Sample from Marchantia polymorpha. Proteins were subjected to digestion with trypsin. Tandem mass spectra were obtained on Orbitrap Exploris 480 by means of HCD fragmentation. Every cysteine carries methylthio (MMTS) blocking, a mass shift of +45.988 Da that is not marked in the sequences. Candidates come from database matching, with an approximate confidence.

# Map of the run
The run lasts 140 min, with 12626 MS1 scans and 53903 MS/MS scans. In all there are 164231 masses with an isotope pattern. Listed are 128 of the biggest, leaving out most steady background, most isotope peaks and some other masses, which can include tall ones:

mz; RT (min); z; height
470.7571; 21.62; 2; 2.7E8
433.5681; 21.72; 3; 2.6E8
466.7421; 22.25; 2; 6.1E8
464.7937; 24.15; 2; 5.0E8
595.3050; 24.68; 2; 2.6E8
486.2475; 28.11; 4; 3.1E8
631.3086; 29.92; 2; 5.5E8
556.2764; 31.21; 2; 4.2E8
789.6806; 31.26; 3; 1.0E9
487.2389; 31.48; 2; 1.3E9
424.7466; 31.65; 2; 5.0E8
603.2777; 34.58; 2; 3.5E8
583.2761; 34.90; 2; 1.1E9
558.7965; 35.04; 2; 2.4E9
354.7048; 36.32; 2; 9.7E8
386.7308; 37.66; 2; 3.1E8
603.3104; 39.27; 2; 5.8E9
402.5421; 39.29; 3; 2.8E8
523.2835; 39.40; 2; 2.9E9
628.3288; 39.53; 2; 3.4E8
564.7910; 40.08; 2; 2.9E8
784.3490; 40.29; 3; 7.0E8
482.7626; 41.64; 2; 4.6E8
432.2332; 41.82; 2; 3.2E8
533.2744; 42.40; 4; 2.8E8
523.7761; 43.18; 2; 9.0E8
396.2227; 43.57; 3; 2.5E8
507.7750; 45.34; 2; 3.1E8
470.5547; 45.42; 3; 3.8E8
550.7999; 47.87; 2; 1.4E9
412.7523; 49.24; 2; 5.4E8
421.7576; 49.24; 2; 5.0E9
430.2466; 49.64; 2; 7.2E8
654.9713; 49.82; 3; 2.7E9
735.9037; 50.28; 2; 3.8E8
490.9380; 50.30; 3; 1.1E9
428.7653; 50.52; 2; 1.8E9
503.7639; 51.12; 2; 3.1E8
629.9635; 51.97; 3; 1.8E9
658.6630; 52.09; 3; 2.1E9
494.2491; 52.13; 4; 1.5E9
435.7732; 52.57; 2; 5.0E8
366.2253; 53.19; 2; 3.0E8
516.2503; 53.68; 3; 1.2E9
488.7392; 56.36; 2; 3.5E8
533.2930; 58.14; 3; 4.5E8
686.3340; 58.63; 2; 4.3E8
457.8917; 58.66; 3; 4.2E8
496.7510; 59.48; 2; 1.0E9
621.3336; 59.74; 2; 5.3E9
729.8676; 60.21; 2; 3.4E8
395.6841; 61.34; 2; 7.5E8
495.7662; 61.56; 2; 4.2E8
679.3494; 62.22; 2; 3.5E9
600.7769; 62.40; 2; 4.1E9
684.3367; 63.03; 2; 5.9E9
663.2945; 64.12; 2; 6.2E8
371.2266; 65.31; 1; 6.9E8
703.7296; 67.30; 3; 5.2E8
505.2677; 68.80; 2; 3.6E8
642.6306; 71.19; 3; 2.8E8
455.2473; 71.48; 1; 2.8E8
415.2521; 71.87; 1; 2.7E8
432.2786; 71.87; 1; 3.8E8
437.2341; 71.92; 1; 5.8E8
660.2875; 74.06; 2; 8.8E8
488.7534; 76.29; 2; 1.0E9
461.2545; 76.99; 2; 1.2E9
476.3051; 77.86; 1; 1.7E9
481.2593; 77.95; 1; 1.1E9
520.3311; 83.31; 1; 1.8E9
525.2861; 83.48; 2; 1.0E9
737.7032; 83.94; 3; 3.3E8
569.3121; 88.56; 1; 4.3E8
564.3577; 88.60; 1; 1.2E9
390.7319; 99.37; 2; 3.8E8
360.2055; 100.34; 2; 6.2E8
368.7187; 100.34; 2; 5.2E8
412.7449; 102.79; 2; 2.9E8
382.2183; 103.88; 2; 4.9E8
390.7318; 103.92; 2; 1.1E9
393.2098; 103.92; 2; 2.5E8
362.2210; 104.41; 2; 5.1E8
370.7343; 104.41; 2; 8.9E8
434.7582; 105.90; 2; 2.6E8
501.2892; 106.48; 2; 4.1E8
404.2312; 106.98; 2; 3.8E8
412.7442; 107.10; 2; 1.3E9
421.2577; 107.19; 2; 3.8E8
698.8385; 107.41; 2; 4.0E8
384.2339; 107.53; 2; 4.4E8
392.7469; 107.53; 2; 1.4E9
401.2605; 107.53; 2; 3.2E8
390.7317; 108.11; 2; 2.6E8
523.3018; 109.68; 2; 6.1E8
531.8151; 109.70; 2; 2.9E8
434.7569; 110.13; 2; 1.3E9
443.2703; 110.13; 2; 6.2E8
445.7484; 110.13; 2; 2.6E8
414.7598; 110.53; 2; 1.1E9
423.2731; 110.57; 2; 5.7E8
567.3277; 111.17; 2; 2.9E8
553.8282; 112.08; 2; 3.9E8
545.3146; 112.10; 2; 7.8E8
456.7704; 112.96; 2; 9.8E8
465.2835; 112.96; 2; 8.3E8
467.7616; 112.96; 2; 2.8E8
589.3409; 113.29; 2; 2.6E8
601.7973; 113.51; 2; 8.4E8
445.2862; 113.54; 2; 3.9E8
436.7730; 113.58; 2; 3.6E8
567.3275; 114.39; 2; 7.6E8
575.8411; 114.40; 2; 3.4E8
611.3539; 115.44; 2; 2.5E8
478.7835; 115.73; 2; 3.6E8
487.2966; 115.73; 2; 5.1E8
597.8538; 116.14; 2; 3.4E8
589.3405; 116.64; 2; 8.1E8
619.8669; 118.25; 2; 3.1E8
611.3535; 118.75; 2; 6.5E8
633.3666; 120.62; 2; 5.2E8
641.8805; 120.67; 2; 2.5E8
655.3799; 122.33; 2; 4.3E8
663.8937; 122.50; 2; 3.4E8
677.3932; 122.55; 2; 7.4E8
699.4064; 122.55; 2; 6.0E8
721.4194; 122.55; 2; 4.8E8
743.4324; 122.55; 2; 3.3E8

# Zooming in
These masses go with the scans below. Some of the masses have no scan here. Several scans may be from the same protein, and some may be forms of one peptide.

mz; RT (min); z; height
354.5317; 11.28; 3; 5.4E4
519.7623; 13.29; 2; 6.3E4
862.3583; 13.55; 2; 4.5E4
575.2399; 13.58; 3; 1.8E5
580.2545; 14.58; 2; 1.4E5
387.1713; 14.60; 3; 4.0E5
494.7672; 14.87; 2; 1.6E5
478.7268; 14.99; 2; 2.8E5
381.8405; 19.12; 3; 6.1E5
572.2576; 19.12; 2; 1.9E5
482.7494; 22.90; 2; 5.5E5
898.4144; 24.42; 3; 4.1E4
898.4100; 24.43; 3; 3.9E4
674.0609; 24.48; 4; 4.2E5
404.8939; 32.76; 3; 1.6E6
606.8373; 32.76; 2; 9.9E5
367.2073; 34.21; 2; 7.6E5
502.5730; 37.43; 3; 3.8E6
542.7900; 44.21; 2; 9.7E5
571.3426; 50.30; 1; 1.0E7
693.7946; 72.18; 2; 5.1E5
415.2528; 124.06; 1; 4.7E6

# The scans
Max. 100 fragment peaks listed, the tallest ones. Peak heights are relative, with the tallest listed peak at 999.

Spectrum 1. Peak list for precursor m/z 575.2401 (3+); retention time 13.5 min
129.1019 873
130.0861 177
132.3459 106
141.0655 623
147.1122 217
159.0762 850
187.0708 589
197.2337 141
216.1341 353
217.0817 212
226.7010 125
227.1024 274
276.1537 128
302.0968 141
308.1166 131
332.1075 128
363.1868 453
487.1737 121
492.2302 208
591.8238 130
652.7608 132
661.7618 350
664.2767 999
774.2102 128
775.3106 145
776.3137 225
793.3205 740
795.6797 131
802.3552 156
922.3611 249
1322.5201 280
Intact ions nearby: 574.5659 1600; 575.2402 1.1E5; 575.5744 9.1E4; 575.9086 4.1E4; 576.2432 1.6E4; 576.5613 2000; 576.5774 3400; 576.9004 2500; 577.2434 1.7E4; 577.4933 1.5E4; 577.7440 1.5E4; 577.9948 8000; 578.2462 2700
Candidate sequences:
#1 GESKPESSEEGDESEK 0.99
Annotated peaks: 664.2767 is y(6), 129.1019 is y(1)-H2O, 159.0762 is a(2), 793.3205 is y(7), 187.0708 is b(2), 363.1868 is y(3), 216.1341 is internal SK, 661.7618 is y(12)++, 1322.5201 is y(12), 227.1024 is internal PE, 922.3611 is y(8), 147.1122 is y(1), 217.0817 is internal ES, 492.2302 is y(4), 130.0861 is y(1)-NH3, 802.3552 is b(8), 775.3106 is y(7)-H2O, 302.0968 is internal EGD, 652.7608 is y(12)-H2O++, 276.1537 is y(2), 332.1075 is internal DES

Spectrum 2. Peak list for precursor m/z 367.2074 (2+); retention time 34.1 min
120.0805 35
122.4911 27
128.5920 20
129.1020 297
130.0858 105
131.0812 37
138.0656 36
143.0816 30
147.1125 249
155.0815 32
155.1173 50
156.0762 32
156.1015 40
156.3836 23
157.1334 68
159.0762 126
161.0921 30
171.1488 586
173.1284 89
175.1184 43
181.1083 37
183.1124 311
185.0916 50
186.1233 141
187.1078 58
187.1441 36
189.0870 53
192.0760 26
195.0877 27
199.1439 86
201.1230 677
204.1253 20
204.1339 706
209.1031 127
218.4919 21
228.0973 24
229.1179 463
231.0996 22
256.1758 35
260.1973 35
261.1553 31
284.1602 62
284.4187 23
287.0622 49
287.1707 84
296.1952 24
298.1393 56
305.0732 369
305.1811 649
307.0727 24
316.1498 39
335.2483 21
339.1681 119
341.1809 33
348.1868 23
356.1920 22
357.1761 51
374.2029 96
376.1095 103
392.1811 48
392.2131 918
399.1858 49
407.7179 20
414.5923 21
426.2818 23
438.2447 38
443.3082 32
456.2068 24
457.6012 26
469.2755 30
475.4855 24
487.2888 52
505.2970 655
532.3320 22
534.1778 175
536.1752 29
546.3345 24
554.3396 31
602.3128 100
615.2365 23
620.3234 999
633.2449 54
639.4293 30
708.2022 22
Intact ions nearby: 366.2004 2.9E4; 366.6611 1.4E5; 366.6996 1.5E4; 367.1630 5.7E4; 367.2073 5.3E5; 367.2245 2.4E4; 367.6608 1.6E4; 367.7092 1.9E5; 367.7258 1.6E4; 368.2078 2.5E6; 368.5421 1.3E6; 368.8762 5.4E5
Candidate sequences:
#1 LDISTGK 0.99
Annotated peaks: 620.3234 is y(6), 392.2131 is y(4), 204.1339 is y(2), 201.1230 is a(2), 505.2970 is y(5), 305.1811 is y(3), 229.1179 is b(2), 129.1020 is y(1)-H2O, 147.1125 is y(1), 186.1233 is y(2)-H2O, 159.0762 is internal TG, 130.0858 is y(1)-NH3, 602.3128 is y(6)-H2O, 374.2029 is y(4)-H2O, 287.1707 is y(3)-H2O, 187.1078 is y(2)-NH3, 298.1393 is internal DIS-H2O, 189.0870 is internal ST, 487.2888 is y(5)-H2O, 316.1498 is internal DIS, 131.0812 is internal TG-CO, 161.0921 is internal ST-CO

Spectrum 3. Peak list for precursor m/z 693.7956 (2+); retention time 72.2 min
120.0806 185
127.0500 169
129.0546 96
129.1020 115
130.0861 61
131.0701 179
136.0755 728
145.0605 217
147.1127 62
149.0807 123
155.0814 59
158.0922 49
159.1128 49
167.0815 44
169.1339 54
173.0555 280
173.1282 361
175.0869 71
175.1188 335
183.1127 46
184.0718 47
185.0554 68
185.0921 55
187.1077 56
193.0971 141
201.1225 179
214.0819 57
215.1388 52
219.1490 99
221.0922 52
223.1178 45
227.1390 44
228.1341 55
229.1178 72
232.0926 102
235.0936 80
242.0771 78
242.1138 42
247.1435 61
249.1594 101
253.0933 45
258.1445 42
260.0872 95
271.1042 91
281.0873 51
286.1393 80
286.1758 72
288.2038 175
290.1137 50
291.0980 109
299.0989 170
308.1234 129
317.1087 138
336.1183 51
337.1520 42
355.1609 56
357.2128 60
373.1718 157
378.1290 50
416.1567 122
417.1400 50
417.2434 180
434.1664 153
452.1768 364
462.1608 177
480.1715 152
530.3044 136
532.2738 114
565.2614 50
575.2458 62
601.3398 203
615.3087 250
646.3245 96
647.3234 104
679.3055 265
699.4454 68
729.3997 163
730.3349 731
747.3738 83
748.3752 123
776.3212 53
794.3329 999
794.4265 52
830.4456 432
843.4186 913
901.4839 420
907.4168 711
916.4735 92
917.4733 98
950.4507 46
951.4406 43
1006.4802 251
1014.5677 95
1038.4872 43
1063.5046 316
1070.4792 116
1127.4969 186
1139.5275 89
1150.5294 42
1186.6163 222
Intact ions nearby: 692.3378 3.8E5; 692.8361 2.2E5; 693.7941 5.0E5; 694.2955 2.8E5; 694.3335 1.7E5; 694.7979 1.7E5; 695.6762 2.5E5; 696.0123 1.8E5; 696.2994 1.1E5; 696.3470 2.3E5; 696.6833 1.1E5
Candidate sequences:
#1 N[+0.9840]GSGYIDM[+15.9949]DELR 0.99
Annotated peaks: 794.3329 is y(6), 843.4186 is y(7)-CH4SO, 730.3349 is y(6)-CH4SO, 136.0755 is Imm-Y, 907.4168 is y(7), 452.1768 is a(5), 175.1188 is y(1), 1063.5046 is y(9)-CH4SO, 173.0555 is b(2), 679.3055 is y(5), 1006.4802 is y(8)-CH4SO, 615.3087 is y(5)-CH4SO, 145.0605 is a(2), 1127.4969 is y(9), 417.2434 is y(3), 462.1608 is b(5)-H2O, 288.2038 is y(2), 299.0989 is b(4)-H2O, 480.1715 is b(5), 317.1087 is b(4), 308.1234 is internal SGY, 1070.4792 is y(8), 532.2738 is y(4), 232.0926 is a(3), 260.0872 is b(3), 242.0771 is b(3)-H2O, 575.2458 is b(6)-H2O, 776.3212 is y(6)-H2O, 290.1137 is internal SGY-H2O, 158.0922 is y(1)-NH3, 1150.5294 is y(10)-CH4SO

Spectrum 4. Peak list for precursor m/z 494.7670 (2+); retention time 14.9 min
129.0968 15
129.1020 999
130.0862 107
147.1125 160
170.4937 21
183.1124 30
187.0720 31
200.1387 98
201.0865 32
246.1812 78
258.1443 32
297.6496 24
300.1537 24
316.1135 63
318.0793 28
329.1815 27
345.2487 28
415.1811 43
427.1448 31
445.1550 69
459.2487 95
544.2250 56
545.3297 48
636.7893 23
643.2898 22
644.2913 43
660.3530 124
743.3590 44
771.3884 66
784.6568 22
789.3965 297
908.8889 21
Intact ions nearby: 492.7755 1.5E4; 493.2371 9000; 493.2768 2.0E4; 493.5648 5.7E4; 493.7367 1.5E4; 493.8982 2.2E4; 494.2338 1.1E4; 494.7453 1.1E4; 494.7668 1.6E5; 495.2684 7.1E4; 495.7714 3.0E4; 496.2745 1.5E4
Candidate sequences:
#1 AKEDAEVVK 0.99
Annotated peaks: 129.1020 is y(1)-H2O, 789.3965 is y(7), 147.1125 is y(1), 660.3530 is y(6), 130.0862 is y(1)-NH3, 200.1387 is b(2), 459.2487 is y(8)++, 246.1812 is y(2), 445.1550 is internal EDAE, 771.3884 is y(7)-H2O, 316.1135 is internal EDA, 545.3297 is y(5), 743.3590 is b(7), 644.2913 is b(6), 415.1811 is internal DAEV, 258.1443 is internal KE, 201.0865 is internal AE, 187.0720 is internal DA, 183.1124 is b(2)-NH3, 345.2487 is y(3), 329.1815 is b(3), 300.1537 is internal AEV

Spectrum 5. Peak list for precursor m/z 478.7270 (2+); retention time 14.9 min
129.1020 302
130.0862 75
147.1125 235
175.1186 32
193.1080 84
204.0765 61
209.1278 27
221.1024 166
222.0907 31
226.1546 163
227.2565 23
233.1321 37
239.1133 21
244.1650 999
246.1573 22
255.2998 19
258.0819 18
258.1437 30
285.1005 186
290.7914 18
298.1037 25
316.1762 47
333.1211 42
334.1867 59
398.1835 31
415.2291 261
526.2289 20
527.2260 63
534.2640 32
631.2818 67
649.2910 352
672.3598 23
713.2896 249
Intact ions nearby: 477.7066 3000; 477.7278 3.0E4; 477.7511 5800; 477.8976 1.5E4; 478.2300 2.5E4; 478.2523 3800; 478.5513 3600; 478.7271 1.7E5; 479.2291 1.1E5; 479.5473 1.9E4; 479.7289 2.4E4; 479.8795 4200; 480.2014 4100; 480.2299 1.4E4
Candidate sequences:
#1 HM[+15.9949]LEADPK 0.99
Annotated peaks: 244.1650 is y(2), 649.2910 is b(6)-CH4SO, 129.1020 is y(1)-H2O, 713.2896 is b(6), 147.1125 is y(1), 285.1005 is b(2), 221.1024 is b(2)-CH4SO, 226.1546 is y(2)-H2O, 130.0862 is y(1)-NH3, 527.2260 is b(4), 334.1867 is b(3)-CH4SO, 534.2640 is b(5)-CH4SO, 398.1835 is b(3), 672.3598 is y(6)

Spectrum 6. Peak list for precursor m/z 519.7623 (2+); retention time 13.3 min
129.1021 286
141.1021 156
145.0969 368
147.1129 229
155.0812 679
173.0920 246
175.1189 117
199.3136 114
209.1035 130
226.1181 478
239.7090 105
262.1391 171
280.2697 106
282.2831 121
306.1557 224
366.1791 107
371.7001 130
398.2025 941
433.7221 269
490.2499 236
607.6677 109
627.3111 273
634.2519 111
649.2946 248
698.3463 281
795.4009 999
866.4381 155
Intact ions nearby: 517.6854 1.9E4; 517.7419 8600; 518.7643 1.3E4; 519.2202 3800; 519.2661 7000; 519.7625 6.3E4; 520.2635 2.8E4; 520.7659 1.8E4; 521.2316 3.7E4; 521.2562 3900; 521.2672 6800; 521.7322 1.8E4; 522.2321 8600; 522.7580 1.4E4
Candidate sequences:
#1 ATAPAHVEDK 0.99
Annotated peaks: 795.4009 is y(7), 398.2025 is y(7)++, 155.0812 is b(2)-H2O, 226.1181 is b(3)-H2O, 145.0969 is a(2), 129.1021 is y(1)-H2O, 698.3463 is y(6), 627.3111 is y(5), 433.7221 is y(8)++, 649.2946 is internal PAHVED, 173.0920 is b(2), 490.2499 is y(4), 147.1129 is y(1), 306.1557 is internal PAH, 262.1391 is y(2), 866.4381 is y(8), 209.1035 is internal AH, 366.1791 is internal HVE

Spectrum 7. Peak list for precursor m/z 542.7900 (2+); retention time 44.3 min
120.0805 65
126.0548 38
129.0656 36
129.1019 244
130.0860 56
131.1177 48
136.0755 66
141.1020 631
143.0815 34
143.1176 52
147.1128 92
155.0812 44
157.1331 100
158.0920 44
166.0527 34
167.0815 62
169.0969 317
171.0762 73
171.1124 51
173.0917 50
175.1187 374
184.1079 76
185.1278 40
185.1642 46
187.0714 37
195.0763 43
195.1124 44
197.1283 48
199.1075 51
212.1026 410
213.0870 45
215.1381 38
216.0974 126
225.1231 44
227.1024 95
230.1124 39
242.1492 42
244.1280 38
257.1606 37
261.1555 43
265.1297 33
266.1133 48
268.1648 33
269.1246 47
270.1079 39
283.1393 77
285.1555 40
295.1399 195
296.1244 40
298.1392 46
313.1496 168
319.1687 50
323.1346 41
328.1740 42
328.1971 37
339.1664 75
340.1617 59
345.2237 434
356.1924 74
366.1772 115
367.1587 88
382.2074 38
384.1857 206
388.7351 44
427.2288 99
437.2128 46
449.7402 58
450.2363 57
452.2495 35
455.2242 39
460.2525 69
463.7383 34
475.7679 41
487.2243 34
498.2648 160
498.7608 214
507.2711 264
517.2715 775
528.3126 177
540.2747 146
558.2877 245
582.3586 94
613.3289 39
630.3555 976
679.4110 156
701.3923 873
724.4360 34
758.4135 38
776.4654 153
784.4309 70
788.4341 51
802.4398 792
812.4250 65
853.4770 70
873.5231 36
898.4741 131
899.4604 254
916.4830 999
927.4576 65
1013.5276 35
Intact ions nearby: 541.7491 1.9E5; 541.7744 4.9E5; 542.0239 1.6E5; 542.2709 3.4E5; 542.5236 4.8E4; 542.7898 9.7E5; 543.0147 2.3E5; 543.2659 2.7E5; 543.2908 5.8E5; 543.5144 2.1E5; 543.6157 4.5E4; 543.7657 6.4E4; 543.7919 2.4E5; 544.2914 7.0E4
Candidate sequences:
#1 APNTALGDAVR 0.99
Annotated peaks: 916.4830 is y(9), 630.3555 is y(6), 701.3923 is y(7), 802.4398 is y(8), 517.2715 is y(5), 141.1020 is a(2), 345.2237 is y(3), 212.1026 is internal PN, 175.1187 is y(1), 169.0969 is b(2), 507.2711 is y(10)++, 899.4604 is y(9)-NH3, 498.7608 is y(10)-NH3++, 384.1857 is b(4), 295.1399 is internal PNT-H2O, 313.1496 is internal PNT, 498.2648 is y(10)-H2O++, 898.4741 is y(9)-H2O, 216.0974 is internal NT, 366.1772 is b(4)-H2O, 157.1331 is internal AL-CO, 427.2288 is a(5), 367.1587 is b(4)-NH3, 283.1393 is b(3), 184.1079 is internal PN-CO, 356.1924 is a(4), 784.4309 is y(8)-H2O, 460.2525 is y(4), 449.7402 is y(9)-H2O++, 450.2363 is y(9)-NH3++, 143.1176 is internal LG-CO, 171.1124 is internal LG, 173.0917 is internal TA, 266.1133 is b(3)-NH3, 437.2128 is b(5)-H2O, 155.0812 is internal TA-H2O, 158.0920 is y(1)-NH3, 242.1492 is internal ALG, 185.1278 is internal AL, 455.2242 is b(5), 613.3289 is y(6)-NH3, 187.0714 is internal DA, 328.1971 is y(3)-NH3, 257.1606 is y(2)-NH3, 1013.5276 is y(10), 265.1297 is b(3)-H2O

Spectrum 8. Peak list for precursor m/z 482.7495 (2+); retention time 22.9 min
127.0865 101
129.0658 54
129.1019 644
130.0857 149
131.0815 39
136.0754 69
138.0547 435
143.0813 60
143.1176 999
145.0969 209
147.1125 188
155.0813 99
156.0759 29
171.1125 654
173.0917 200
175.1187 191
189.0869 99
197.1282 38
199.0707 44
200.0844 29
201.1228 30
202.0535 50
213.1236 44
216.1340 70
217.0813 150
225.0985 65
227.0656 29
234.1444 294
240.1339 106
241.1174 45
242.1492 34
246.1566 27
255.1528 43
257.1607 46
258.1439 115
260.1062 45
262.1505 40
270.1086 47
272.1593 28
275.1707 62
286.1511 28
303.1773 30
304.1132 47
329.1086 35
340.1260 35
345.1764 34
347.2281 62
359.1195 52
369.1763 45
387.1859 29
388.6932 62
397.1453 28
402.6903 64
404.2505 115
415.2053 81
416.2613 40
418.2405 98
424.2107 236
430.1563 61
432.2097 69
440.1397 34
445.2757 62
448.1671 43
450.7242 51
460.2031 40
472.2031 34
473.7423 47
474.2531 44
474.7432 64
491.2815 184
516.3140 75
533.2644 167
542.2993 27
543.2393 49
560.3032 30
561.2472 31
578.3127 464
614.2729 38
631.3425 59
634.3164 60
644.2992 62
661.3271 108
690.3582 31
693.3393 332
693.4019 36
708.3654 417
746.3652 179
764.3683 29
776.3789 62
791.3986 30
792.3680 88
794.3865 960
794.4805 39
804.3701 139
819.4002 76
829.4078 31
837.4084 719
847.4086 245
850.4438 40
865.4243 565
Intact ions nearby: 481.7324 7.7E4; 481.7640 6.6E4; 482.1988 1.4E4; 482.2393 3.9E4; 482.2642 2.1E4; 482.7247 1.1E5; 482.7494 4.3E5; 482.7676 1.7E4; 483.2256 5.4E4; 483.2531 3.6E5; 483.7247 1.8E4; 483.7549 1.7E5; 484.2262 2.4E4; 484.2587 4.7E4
Candidate sequences:
#1 VATDSSGLSK 0.99
Annotated peaks: 143.1176 is a(2), 794.3865 is y(8), 171.1125 is b(2), 129.1019 is y(1)-H2O, 865.4243 is y(9), 578.3127 is y(6), 693.3393 is y(7), 234.1444 is y(2), 847.4086 is y(9)-H2O, 424.2107 is y(9)-H2O++, 145.0969 is internal AT-CO, 173.0917 is internal AT, 147.1125 is y(1), 491.2815 is y(5), 217.0813 is internal TD, 130.0857 is y(1)-NH3, 404.2505 is y(4), 258.1439 is internal SGL, 240.1339 is internal SGL-H2O, 155.0813 is internal AT-H2O, 189.0869 is internal TD-CO, 216.1340 is y(2)-H2O, 388.6932 is y(8)-H2O++, 347.2281 is y(3), 776.3789 is y(8)-H2O, 543.2393 is b(6)-H2O, 473.7423 is p-H2O++, 304.1132 is internal TDS, 369.1763 is b(4)-H2O, 199.0707 is internal TD-H2O, 474.2531 is y(5)-NH3, 345.1764 is internal SSGL, 561.2472 is b(6), 201.1228 is internal LS, 560.3032 is y(6)-H2O, 387.1859 is b(4), 272.1593 is b(3)

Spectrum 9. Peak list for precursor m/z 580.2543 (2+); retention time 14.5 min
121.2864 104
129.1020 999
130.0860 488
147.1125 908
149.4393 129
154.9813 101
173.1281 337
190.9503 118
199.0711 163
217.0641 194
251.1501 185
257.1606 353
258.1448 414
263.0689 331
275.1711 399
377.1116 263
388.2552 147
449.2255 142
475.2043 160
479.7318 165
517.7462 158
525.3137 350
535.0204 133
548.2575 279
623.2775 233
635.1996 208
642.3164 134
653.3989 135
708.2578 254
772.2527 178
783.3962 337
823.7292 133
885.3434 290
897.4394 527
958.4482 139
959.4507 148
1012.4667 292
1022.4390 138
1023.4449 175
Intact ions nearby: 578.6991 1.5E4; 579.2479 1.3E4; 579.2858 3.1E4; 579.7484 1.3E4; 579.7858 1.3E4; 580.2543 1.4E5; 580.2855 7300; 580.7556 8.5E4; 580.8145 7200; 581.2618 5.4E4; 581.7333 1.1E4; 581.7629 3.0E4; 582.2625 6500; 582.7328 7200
Candidate sequences:
#1 M[+15.9949]DNEEHLQK 0.99
Annotated peaks: 129.1020 is y(1)-H2O, 147.1125 is y(1), 897.4394 is y(7), 130.0860 is y(1)-NH3, 258.1448 is y(2)-NH3, 275.1711 is y(2), 257.1606 is y(2)-H2O, 525.3137 is y(4), 783.3962 is y(6), 263.0689 is b(2), 1012.4667 is y(8), 885.3434 is b(7), 548.2575 is p-CH4SO++, 377.1116 is b(3), 708.2578 is b(6)-CH4SO, 635.1996 is b(5), 251.1501 is internal HL, 772.2527 is b(6), 199.0711 is b(2)-CH4SO, 388.2552 is y(3), 449.2255 is y(7)++

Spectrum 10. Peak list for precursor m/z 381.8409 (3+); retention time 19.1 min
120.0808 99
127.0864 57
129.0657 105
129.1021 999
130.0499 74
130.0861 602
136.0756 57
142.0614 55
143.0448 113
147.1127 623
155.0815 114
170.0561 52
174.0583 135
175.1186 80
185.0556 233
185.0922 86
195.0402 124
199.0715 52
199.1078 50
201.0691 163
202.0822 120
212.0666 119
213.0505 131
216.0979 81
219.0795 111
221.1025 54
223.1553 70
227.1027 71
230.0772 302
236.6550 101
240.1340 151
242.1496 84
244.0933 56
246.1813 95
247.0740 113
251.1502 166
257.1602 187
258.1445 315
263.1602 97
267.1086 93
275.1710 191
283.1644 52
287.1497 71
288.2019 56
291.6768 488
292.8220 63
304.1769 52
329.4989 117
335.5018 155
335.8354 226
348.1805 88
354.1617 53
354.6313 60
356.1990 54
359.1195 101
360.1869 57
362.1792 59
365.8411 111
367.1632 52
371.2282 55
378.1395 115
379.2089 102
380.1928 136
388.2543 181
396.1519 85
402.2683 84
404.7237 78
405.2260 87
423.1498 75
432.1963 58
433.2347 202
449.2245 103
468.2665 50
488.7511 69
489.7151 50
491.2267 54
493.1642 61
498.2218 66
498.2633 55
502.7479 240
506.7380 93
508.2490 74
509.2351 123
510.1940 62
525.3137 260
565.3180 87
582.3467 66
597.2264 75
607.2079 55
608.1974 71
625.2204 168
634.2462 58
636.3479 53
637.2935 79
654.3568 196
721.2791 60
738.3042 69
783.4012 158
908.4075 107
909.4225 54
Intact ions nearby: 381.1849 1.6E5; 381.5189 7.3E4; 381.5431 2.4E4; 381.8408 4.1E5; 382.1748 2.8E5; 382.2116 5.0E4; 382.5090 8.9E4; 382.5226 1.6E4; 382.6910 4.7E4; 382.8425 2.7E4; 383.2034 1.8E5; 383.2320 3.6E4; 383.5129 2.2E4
Compared with scan 9, this peptide measures about 15.99 Da lighter. Shared peaks include that scan's y(1), y(2), y(3), y(4), y(6) and y(7)++. Shifted by that mass: scan 9's b(2) to 247.0740.
Candidate sequences:
#1 MDNEEHLQK 0.99
Annotated peaks: 129.1021 is y(1)-H2O, 147.1127 is y(1), 130.0861 is y(1)-NH3, 258.1445 is y(2)-NH3, 525.3137 is y(4), 654.3568 is y(5), 275.1710 is y(2), 257.1602 is y(2)-H2O, 388.2543 is y(3), 783.4012 is y(6), 380.1928 is internal EHL, 509.2351 is internal EEHL, 378.1395 is internal EEH-H2O, 247.0740 is b(2), 219.0795 is a(2), 449.2245 is y(7)++, 379.2089 is internal HLQ, 359.1195 is internal DNE, 263.1602 is y(4)++, 506.7380 is y(8)++, 396.1519 is internal EEH, 508.2490 is internal EHLQ, 498.2218 is y(8)-NH3++, 510.1940 is internal NEEH, 362.1792 is internal EHL-H2O, 371.2282 is y(3)-NH3, 636.3479 is y(5)-H2O

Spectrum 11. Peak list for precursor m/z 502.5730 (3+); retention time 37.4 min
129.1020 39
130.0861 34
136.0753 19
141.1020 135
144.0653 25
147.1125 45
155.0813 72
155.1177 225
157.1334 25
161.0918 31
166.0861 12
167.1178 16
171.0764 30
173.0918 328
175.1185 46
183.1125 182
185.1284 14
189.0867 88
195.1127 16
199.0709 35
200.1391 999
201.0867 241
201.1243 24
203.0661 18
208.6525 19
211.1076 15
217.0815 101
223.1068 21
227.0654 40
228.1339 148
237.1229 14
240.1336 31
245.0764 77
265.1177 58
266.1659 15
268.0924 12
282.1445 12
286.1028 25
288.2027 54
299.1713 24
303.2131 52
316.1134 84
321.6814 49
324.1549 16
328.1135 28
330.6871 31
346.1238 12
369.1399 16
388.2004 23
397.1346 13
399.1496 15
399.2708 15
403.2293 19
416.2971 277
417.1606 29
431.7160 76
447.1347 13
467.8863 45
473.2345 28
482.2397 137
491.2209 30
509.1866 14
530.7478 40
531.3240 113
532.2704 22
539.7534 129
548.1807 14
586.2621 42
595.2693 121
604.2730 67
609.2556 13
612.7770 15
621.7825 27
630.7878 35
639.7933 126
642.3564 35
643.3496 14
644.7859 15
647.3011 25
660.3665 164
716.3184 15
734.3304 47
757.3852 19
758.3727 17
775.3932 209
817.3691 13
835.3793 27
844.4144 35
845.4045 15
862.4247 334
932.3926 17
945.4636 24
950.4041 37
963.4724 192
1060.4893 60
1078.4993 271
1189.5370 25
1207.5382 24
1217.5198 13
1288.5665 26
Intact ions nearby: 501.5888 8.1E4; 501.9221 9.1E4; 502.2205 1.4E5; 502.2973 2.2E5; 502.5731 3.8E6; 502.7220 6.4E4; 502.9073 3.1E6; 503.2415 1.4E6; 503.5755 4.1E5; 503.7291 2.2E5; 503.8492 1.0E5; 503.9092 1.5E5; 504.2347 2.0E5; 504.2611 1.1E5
Candidate sequences:
#1 NIAEDTSDEDLRK 0.99
Annotated peaks: 200.1391 is a(2), 862.4247 is y(7), 173.0918 is internal AE-CO, 416.2971 is y(3), 1078.4993 is y(9), 201.0867 is internal AE, 775.3932 is y(6), 963.4724 is y(8), 660.3665 is y(5), 228.1339 is b(2), 482.2397 is y(8)++, 539.7534 is y(9)++, 639.7933 is y(11)++, 595.2693 is y(10)-H2O++, 531.3240 is y(4), 217.0815 is internal DT, 189.0867 is internal TS, 316.1134 is internal AED, 245.0764 is internal ED, 431.7160 is y(7)++, 604.2730 is y(10)++, 1060.4893 is y(9)-H2O, 303.2131 is y(2), 321.6814 is y(5)-H2O++, 147.1125 is y(1), 530.7478 is y(9)-H2O++, 227.0654 is internal ED-H2O, 129.1020 is y(1)-H2O, 642.3564 is y(5)-H2O, 844.4144 is y(7)-H2O, 630.7878 is y(11)-H2O++, 199.0709 is internal DT-H2O, 130.0861 is y(1)-NH3, 161.0918 is internal TS-CO, 330.6871 is y(5)++, 171.0764 is internal TS-H2O, 417.1606 is internal AEDT, 473.2345 is y(8)-H2O++, 328.1135 is internal EDT-H2O, 1189.5370 is y(10)-H2O, 157.1334 is internal IA-CO, 1207.5382 is y(10), 299.1713 is b(3), 945.4636 is y(8)-H2O, 388.2004 is y(6)++, 757.3852 is y(6)-H2O, 208.6525 is y(3)++, 203.0661 is internal SD, 758.3727 is y(6)-NH3, 211.1076 is b(2)-NH3, 399.2708 is y(3)-NH3, 845.4045 is y(7)-NH3, 266.1659 is y(4)++, 185.1284 is internal IA, 447.1347 is internal SDED, 346.1238 is internal EDT, 282.1445 is b(3)-NH3

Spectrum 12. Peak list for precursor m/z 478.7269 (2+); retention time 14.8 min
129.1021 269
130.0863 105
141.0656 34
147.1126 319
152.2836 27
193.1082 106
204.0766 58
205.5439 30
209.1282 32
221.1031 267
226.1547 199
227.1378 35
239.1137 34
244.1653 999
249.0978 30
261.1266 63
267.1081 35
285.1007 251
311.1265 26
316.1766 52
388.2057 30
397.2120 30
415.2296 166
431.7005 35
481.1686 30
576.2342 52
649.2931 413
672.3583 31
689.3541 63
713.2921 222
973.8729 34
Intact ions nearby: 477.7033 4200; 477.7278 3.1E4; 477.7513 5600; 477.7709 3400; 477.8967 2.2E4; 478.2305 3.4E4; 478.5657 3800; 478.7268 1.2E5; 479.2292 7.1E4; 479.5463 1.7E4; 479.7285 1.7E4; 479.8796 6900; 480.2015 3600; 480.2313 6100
The same precursor as scan 5 and at about the same time. The peaks in common include scan 5's b(2), b(6), y(1), y(2) and y(6).
Candidate sequences:
#1 HM[+15.9949]LEADPK 0.90
Annotated peaks: 244.1653 is y(2), 649.2931 is b(6)-CH4SO, 147.1126 is y(1), 129.1021 is y(1)-H2O, 221.1031 is b(2)-CH4SO, 285.1007 is b(2), 713.2921 is b(6), 226.1547 is y(2)-H2O, 130.0863 is y(1)-NH3, 261.1266 is internal M[+15.9949]L, 227.1378 is y(2)-NH3, 672.3583 is y(6)

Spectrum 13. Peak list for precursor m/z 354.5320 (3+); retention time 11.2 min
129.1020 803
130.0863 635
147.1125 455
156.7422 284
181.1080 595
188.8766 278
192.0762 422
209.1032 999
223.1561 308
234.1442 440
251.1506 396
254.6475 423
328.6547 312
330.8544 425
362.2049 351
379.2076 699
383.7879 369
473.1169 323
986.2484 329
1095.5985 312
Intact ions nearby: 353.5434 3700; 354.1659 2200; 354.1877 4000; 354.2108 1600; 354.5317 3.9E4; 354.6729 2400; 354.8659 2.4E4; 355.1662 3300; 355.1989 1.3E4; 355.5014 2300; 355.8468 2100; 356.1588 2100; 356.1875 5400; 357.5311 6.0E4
Candidate sequences: none found

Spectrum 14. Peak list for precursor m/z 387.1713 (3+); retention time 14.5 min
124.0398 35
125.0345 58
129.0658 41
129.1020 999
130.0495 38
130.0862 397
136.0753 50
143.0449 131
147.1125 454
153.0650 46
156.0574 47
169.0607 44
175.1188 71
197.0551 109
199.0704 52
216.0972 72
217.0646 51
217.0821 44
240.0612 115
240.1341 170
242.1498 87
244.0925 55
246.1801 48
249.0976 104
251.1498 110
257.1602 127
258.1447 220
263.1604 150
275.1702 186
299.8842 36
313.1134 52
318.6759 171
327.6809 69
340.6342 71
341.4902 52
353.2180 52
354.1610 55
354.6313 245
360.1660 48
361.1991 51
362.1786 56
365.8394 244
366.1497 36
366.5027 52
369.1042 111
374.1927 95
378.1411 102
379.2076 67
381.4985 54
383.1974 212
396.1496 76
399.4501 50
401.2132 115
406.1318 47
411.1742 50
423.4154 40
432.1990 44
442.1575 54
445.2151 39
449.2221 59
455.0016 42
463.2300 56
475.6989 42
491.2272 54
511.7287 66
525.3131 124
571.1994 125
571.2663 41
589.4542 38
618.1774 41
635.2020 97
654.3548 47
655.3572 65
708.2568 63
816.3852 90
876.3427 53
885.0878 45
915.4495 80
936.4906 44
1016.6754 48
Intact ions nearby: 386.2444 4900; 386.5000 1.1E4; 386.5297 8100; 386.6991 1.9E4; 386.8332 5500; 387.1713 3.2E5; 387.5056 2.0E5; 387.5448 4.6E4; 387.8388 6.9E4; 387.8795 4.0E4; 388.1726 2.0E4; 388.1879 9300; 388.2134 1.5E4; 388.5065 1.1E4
The same neutral mass as scan 9, in a different charge state and at about the same time. Recurring here: that scan's b(5), y(1), y(2), y(4) and y(7)++.
Candidate sequences:
#1 M[+15.9949]DNEEHLQK 0.95
Annotated peaks: 129.1020 is y(1)-H2O, 147.1125 is y(1), 130.0862 is y(1)-NH3, 365.8394 is p-CH4SO+++, 258.1447 is y(2)-NH3, 383.1974 is y(6)-H2O++, 275.1702 is y(2), 318.6759 is y(5)-H2O++, 263.1604 is y(4)++, 257.1602 is y(2)-H2O, 571.1994 is b(5)-CH4SO, 525.3131 is y(4), 378.1411 is internal EEH-H2O, 635.2020 is b(5), 396.1496 is internal EEH, 327.6809 is y(5)++, 379.2076 is internal HLQ, 708.2568 is b(6)-CH4SO, 449.2221 is y(7)++, 442.1575 is b(4)-CH4SO, 381.4985 is p-NH3+++, 199.0704 is b(2)-CH4SO, 313.1134 is b(3)-CH4SO, 654.3548 is y(5)

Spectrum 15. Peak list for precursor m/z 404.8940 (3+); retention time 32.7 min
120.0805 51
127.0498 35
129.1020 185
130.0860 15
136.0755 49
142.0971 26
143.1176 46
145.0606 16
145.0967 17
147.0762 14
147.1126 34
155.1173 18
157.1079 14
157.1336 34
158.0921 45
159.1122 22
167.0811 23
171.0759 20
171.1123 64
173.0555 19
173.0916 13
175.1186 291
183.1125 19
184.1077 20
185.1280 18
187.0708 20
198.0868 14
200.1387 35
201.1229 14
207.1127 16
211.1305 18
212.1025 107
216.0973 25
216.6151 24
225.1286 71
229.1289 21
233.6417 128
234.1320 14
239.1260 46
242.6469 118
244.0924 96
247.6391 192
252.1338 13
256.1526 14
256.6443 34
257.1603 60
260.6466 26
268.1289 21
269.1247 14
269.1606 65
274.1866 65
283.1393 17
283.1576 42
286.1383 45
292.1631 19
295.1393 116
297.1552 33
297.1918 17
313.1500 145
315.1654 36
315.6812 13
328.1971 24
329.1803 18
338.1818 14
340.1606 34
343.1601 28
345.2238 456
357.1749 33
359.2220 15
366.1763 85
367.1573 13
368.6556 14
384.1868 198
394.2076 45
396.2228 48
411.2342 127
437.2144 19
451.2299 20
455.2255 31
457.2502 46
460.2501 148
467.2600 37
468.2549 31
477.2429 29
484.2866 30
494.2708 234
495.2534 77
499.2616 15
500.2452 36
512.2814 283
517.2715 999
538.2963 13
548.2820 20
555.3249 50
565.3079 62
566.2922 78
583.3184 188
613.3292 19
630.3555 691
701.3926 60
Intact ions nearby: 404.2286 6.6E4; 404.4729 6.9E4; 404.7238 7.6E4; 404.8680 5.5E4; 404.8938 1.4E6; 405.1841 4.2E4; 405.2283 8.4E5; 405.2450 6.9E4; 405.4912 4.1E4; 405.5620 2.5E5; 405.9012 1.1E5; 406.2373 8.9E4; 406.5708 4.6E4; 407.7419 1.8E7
Compared with scan 7, the neutral mass is about 128.09 Da heavier. The peaks in common include that scan's y(1), y(3), y(4), y(5), y(6) and y(7). Shifted by that mass: that scan's b(2) to 297.1918 (b(3) here), b(3) to 411.2342 (b(4) here), b(4) to 512.2814 (b(5) here), b(5) to 583.3184 (b(6) here).
Candidate sequences:
#1 KAPNTALGDAVR 0.99
Annotated peaks: 517.2715 is y(5), 630.3555 is y(6), 345.2238 is y(3), 175.1186 is y(1), 512.2814 is b(5), 494.2708 is b(5)-H2O, 384.1868 is internal APNT, 247.6391 is b(5)-H2O++, 583.3184 is b(6), 460.2501 is y(4), 313.1500 is internal PNT, 411.2342 is b(4), 295.1393 is internal PNT-H2O, 212.1025 is internal PN, 244.0924 is internal GDA, 566.2922 is b(6)-NH3, 495.2534 is b(5)-NH3, 274.1866 is y(2), 171.1123 is internal LG, 565.3079 is b(6)-H2O, 701.3926 is y(7), 257.1603 is y(2)-NH3, 555.3249 is a(6), 143.1176 is internal LG-CO, 158.0921 is y(1)-NH3, 286.1383 is internal LGD, 394.2076 is b(4)-NH3, 283.1576 is b(6)-H2O++, 500.2452 is y(5)-NH3, 200.1387 is b(2), 157.1336 is internal AL-CO, 256.6443 is b(5)++, 357.1749 is internal ALGD, 484.2866 is a(5), 343.1601 is internal GDAV, 216.0973 is internal NT, 328.1971 is y(3)-NH3, 187.0708 is internal DA, 184.1077 is internal PN-CO, 173.0555 is internal GD, 292.1631 is b(6)++, 183.1125 is b(2)-NH3, 613.3292 is y(6)-NH3, 185.1280 is internal AL, 297.1918 is b(3), 145.0967 is internal TA-CO, 283.1393 is internal APN, 145.0606 is internal GD-CO, 499.2616 is y(5)-H2O, 198.0868 is internal NT-H2O, 157.1079 is y(1)-H2O, 315.6812 is y(6)++, 173.0916 is internal TA

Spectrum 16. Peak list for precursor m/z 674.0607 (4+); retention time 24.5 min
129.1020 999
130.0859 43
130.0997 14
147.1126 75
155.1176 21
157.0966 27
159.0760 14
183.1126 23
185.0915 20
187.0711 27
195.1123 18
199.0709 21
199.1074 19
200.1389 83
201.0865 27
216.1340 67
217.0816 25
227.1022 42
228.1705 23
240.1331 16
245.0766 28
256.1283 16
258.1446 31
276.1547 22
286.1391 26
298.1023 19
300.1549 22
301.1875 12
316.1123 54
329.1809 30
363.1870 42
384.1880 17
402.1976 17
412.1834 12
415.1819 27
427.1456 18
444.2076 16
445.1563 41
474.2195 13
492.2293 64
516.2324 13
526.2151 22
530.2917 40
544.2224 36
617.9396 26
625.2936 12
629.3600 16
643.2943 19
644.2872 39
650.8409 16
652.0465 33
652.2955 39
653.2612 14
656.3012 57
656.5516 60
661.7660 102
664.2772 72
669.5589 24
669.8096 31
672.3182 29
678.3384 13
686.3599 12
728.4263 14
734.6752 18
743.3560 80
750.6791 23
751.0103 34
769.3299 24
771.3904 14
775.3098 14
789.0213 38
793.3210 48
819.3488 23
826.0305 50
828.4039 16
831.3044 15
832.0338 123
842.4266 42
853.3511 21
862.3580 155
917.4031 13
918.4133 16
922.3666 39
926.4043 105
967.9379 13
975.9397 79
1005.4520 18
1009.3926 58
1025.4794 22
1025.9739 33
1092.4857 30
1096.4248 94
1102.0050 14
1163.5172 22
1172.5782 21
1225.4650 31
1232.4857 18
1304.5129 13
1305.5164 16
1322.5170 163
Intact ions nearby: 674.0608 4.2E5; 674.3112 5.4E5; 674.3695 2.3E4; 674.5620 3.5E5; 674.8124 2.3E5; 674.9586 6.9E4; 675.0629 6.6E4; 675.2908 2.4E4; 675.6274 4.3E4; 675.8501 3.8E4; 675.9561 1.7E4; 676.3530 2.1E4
Against scan 1, this peptide measures about 969.52 Da heavier. The peaks in common include that scan's y(2), y(3), y(4), y(6), y(7), y(8), y(12) and y(12)++.
Candidate sequences:
#1 AKEDAEVVKGESKPESSEEGDESEK 0.99
Annotated peaks: 129.1020 is y(1)-H2O, 1322.5170 is y(12), 862.3580 is y(16)++, 832.0338 is y(23)+++, 926.4043 is y(17)++, 661.7660 is y(12)++, 1096.4248 is y(10), 200.1389 is b(2), 743.3560 is b(7), 975.9397 is y(18)++, 147.1126 is y(1), 664.2772 is y(6), 216.1340 is internal SK, 492.2293 is y(4), 656.5516 is y(24)++++ isotope, 1009.3926 is y(9), 656.3012 is y(24)++++, 316.1123 is internal EDA, 793.3210 is y(7), 130.0859 is y(1)-NH3, 227.1022 is internal PE, 363.1870 is y(3), 842.4266 is b(8), 445.1563 is internal EDAE, 644.2872 is b(6), 922.3666 is y(8), 789.0213 is y(22)+++, 751.0103 is y(21)+++ isotope, 1025.9739 is y(19)++ isotope, 1225.4650 is y(11), 669.8096 is p-NH3++++, 258.1446 is y(2)-H2O, 329.1809 is b(3), 245.0766 is internal ED, 201.0865 is internal AE, 187.0711 is internal DA, 415.1819 is internal DAEV, 617.9396 is y(17)+++, 217.0816 is internal ES, 669.5589 is p-H2O++++, 769.3299 is y(14)++, 183.1126 is b(2)-NH3, 228.1705 is internal VK, 750.6791 is y(21)+++, 1025.4794 is y(19)++, 300.1549 is internal AEV, 276.1547 is y(2), 199.0709 is internal ES-H2O, 853.3511 is y(16)-H2O++, 199.1074 is internal PE-CO, 298.1023 is internal EDA-H2O, 734.6752 is b(21)+++, 402.1976 is internal KGES, 1305.5164 is y(12)-H2O isotope, 444.2076 is b(4), 159.0760 is internal DA-CO, 775.3098 is y(7)-H2O, 1304.5129 is y(12)-H2O, 474.2195 is y(4)-H2O, 917.4031 is y(17)-H2O++, 301.1875 is a(3), 686.3599 is b(13)++

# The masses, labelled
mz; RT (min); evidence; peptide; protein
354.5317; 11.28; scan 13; unassigned; -
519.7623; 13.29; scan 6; ATAPAHVEDK; Uncharacterized protein (A0A176VH96)
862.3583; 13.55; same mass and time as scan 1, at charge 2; GESKPESSEEGDESEK; Uncharacterized protein (A0A176VH96)
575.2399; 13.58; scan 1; GESKPESSEEGDESEK; Uncharacterized protein (A0A176VH96)
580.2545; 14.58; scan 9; M[+15.9949]DNEEHLQK; non-specific serine/threonine protein kinase (A0A176WKW2)
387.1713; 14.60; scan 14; M[+15.9949]DNEEHLQK; non-specific serine/threonine protein kinase (A0A176WKW2)
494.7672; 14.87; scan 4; AKEDAEVVK; Uncharacterized protein (A0A176VH96)
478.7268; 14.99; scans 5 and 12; HM[+15.9949]LEADPK; non-specific serine/threonine protein kinase (A0A176WKW2)
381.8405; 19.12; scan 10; MDNEEHLQK; non-specific serine/threonine protein kinase (A0A176WKW2)
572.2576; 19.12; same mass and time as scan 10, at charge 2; MDNEEHLQK; non-specific serine/threonine protein kinase (A0A176WKW2)
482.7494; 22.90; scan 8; VATDSSGLSK; Polyadenylate-binding protein (A0A176VFN0)
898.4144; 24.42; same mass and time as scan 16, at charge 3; AKEDAEVVKGESKPESSEEGDESEK; Uncharacterized protein (A0A176VH96)
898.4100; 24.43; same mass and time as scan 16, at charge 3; AKEDAEVVKGESKPESSEEGDESEK; Uncharacterized protein (A0A176VH96)
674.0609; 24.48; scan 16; AKEDAEVVKGESKPESSEEGDESEK; Uncharacterized protein (A0A176VH96)
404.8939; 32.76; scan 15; KAPNTALGDAVR; non-specific serine/threonine protein kinase (A0A176WKW2)
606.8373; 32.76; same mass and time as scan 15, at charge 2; KAPNTALGDAVR; non-specific serine/threonine protein kinase (A0A176WKW2)
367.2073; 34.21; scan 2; LDISTGK; Uncharacterized protein (A0A176VH96)
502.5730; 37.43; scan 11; NIAEDTSDEDLRK; Polyadenylate-binding protein (A0A176VFN0)
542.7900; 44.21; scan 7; APNTALGDAVR; non-specific serine/threonine protein kinase (A0A176WKW2)
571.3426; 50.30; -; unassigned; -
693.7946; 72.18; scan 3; N[+0.9840]GSGYIDM[+15.9949]DELR; non-specific serine/threonine protein kinase (A0A176WKW2)
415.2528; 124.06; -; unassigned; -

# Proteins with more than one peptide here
- Scans 1, 2, 4, 6 and 16: 5 peptides of Uncharacterized protein (AXG93_4888s1070, A0A176VH96). These scans cover residues 70-79, 133-157 and 205-211 of its 793 residues.
- Scans 3, 5, 7, 9, 10, 12, 14 and 15: 5 peptides of non-specific serine/threonine protein kinase (AXG93_3052s1160, A0A176WKW2). These scans cover residues 380-387, 406-417, 515-523 and 531-542 of its 623 residues.
- Scans 8 and 11: 2 peptides of Polyadenylate-binding protein (AXG93_2958s1340, A0A176VFN0). These scans cover residues 367-376 and 433-445 of its 900 residues.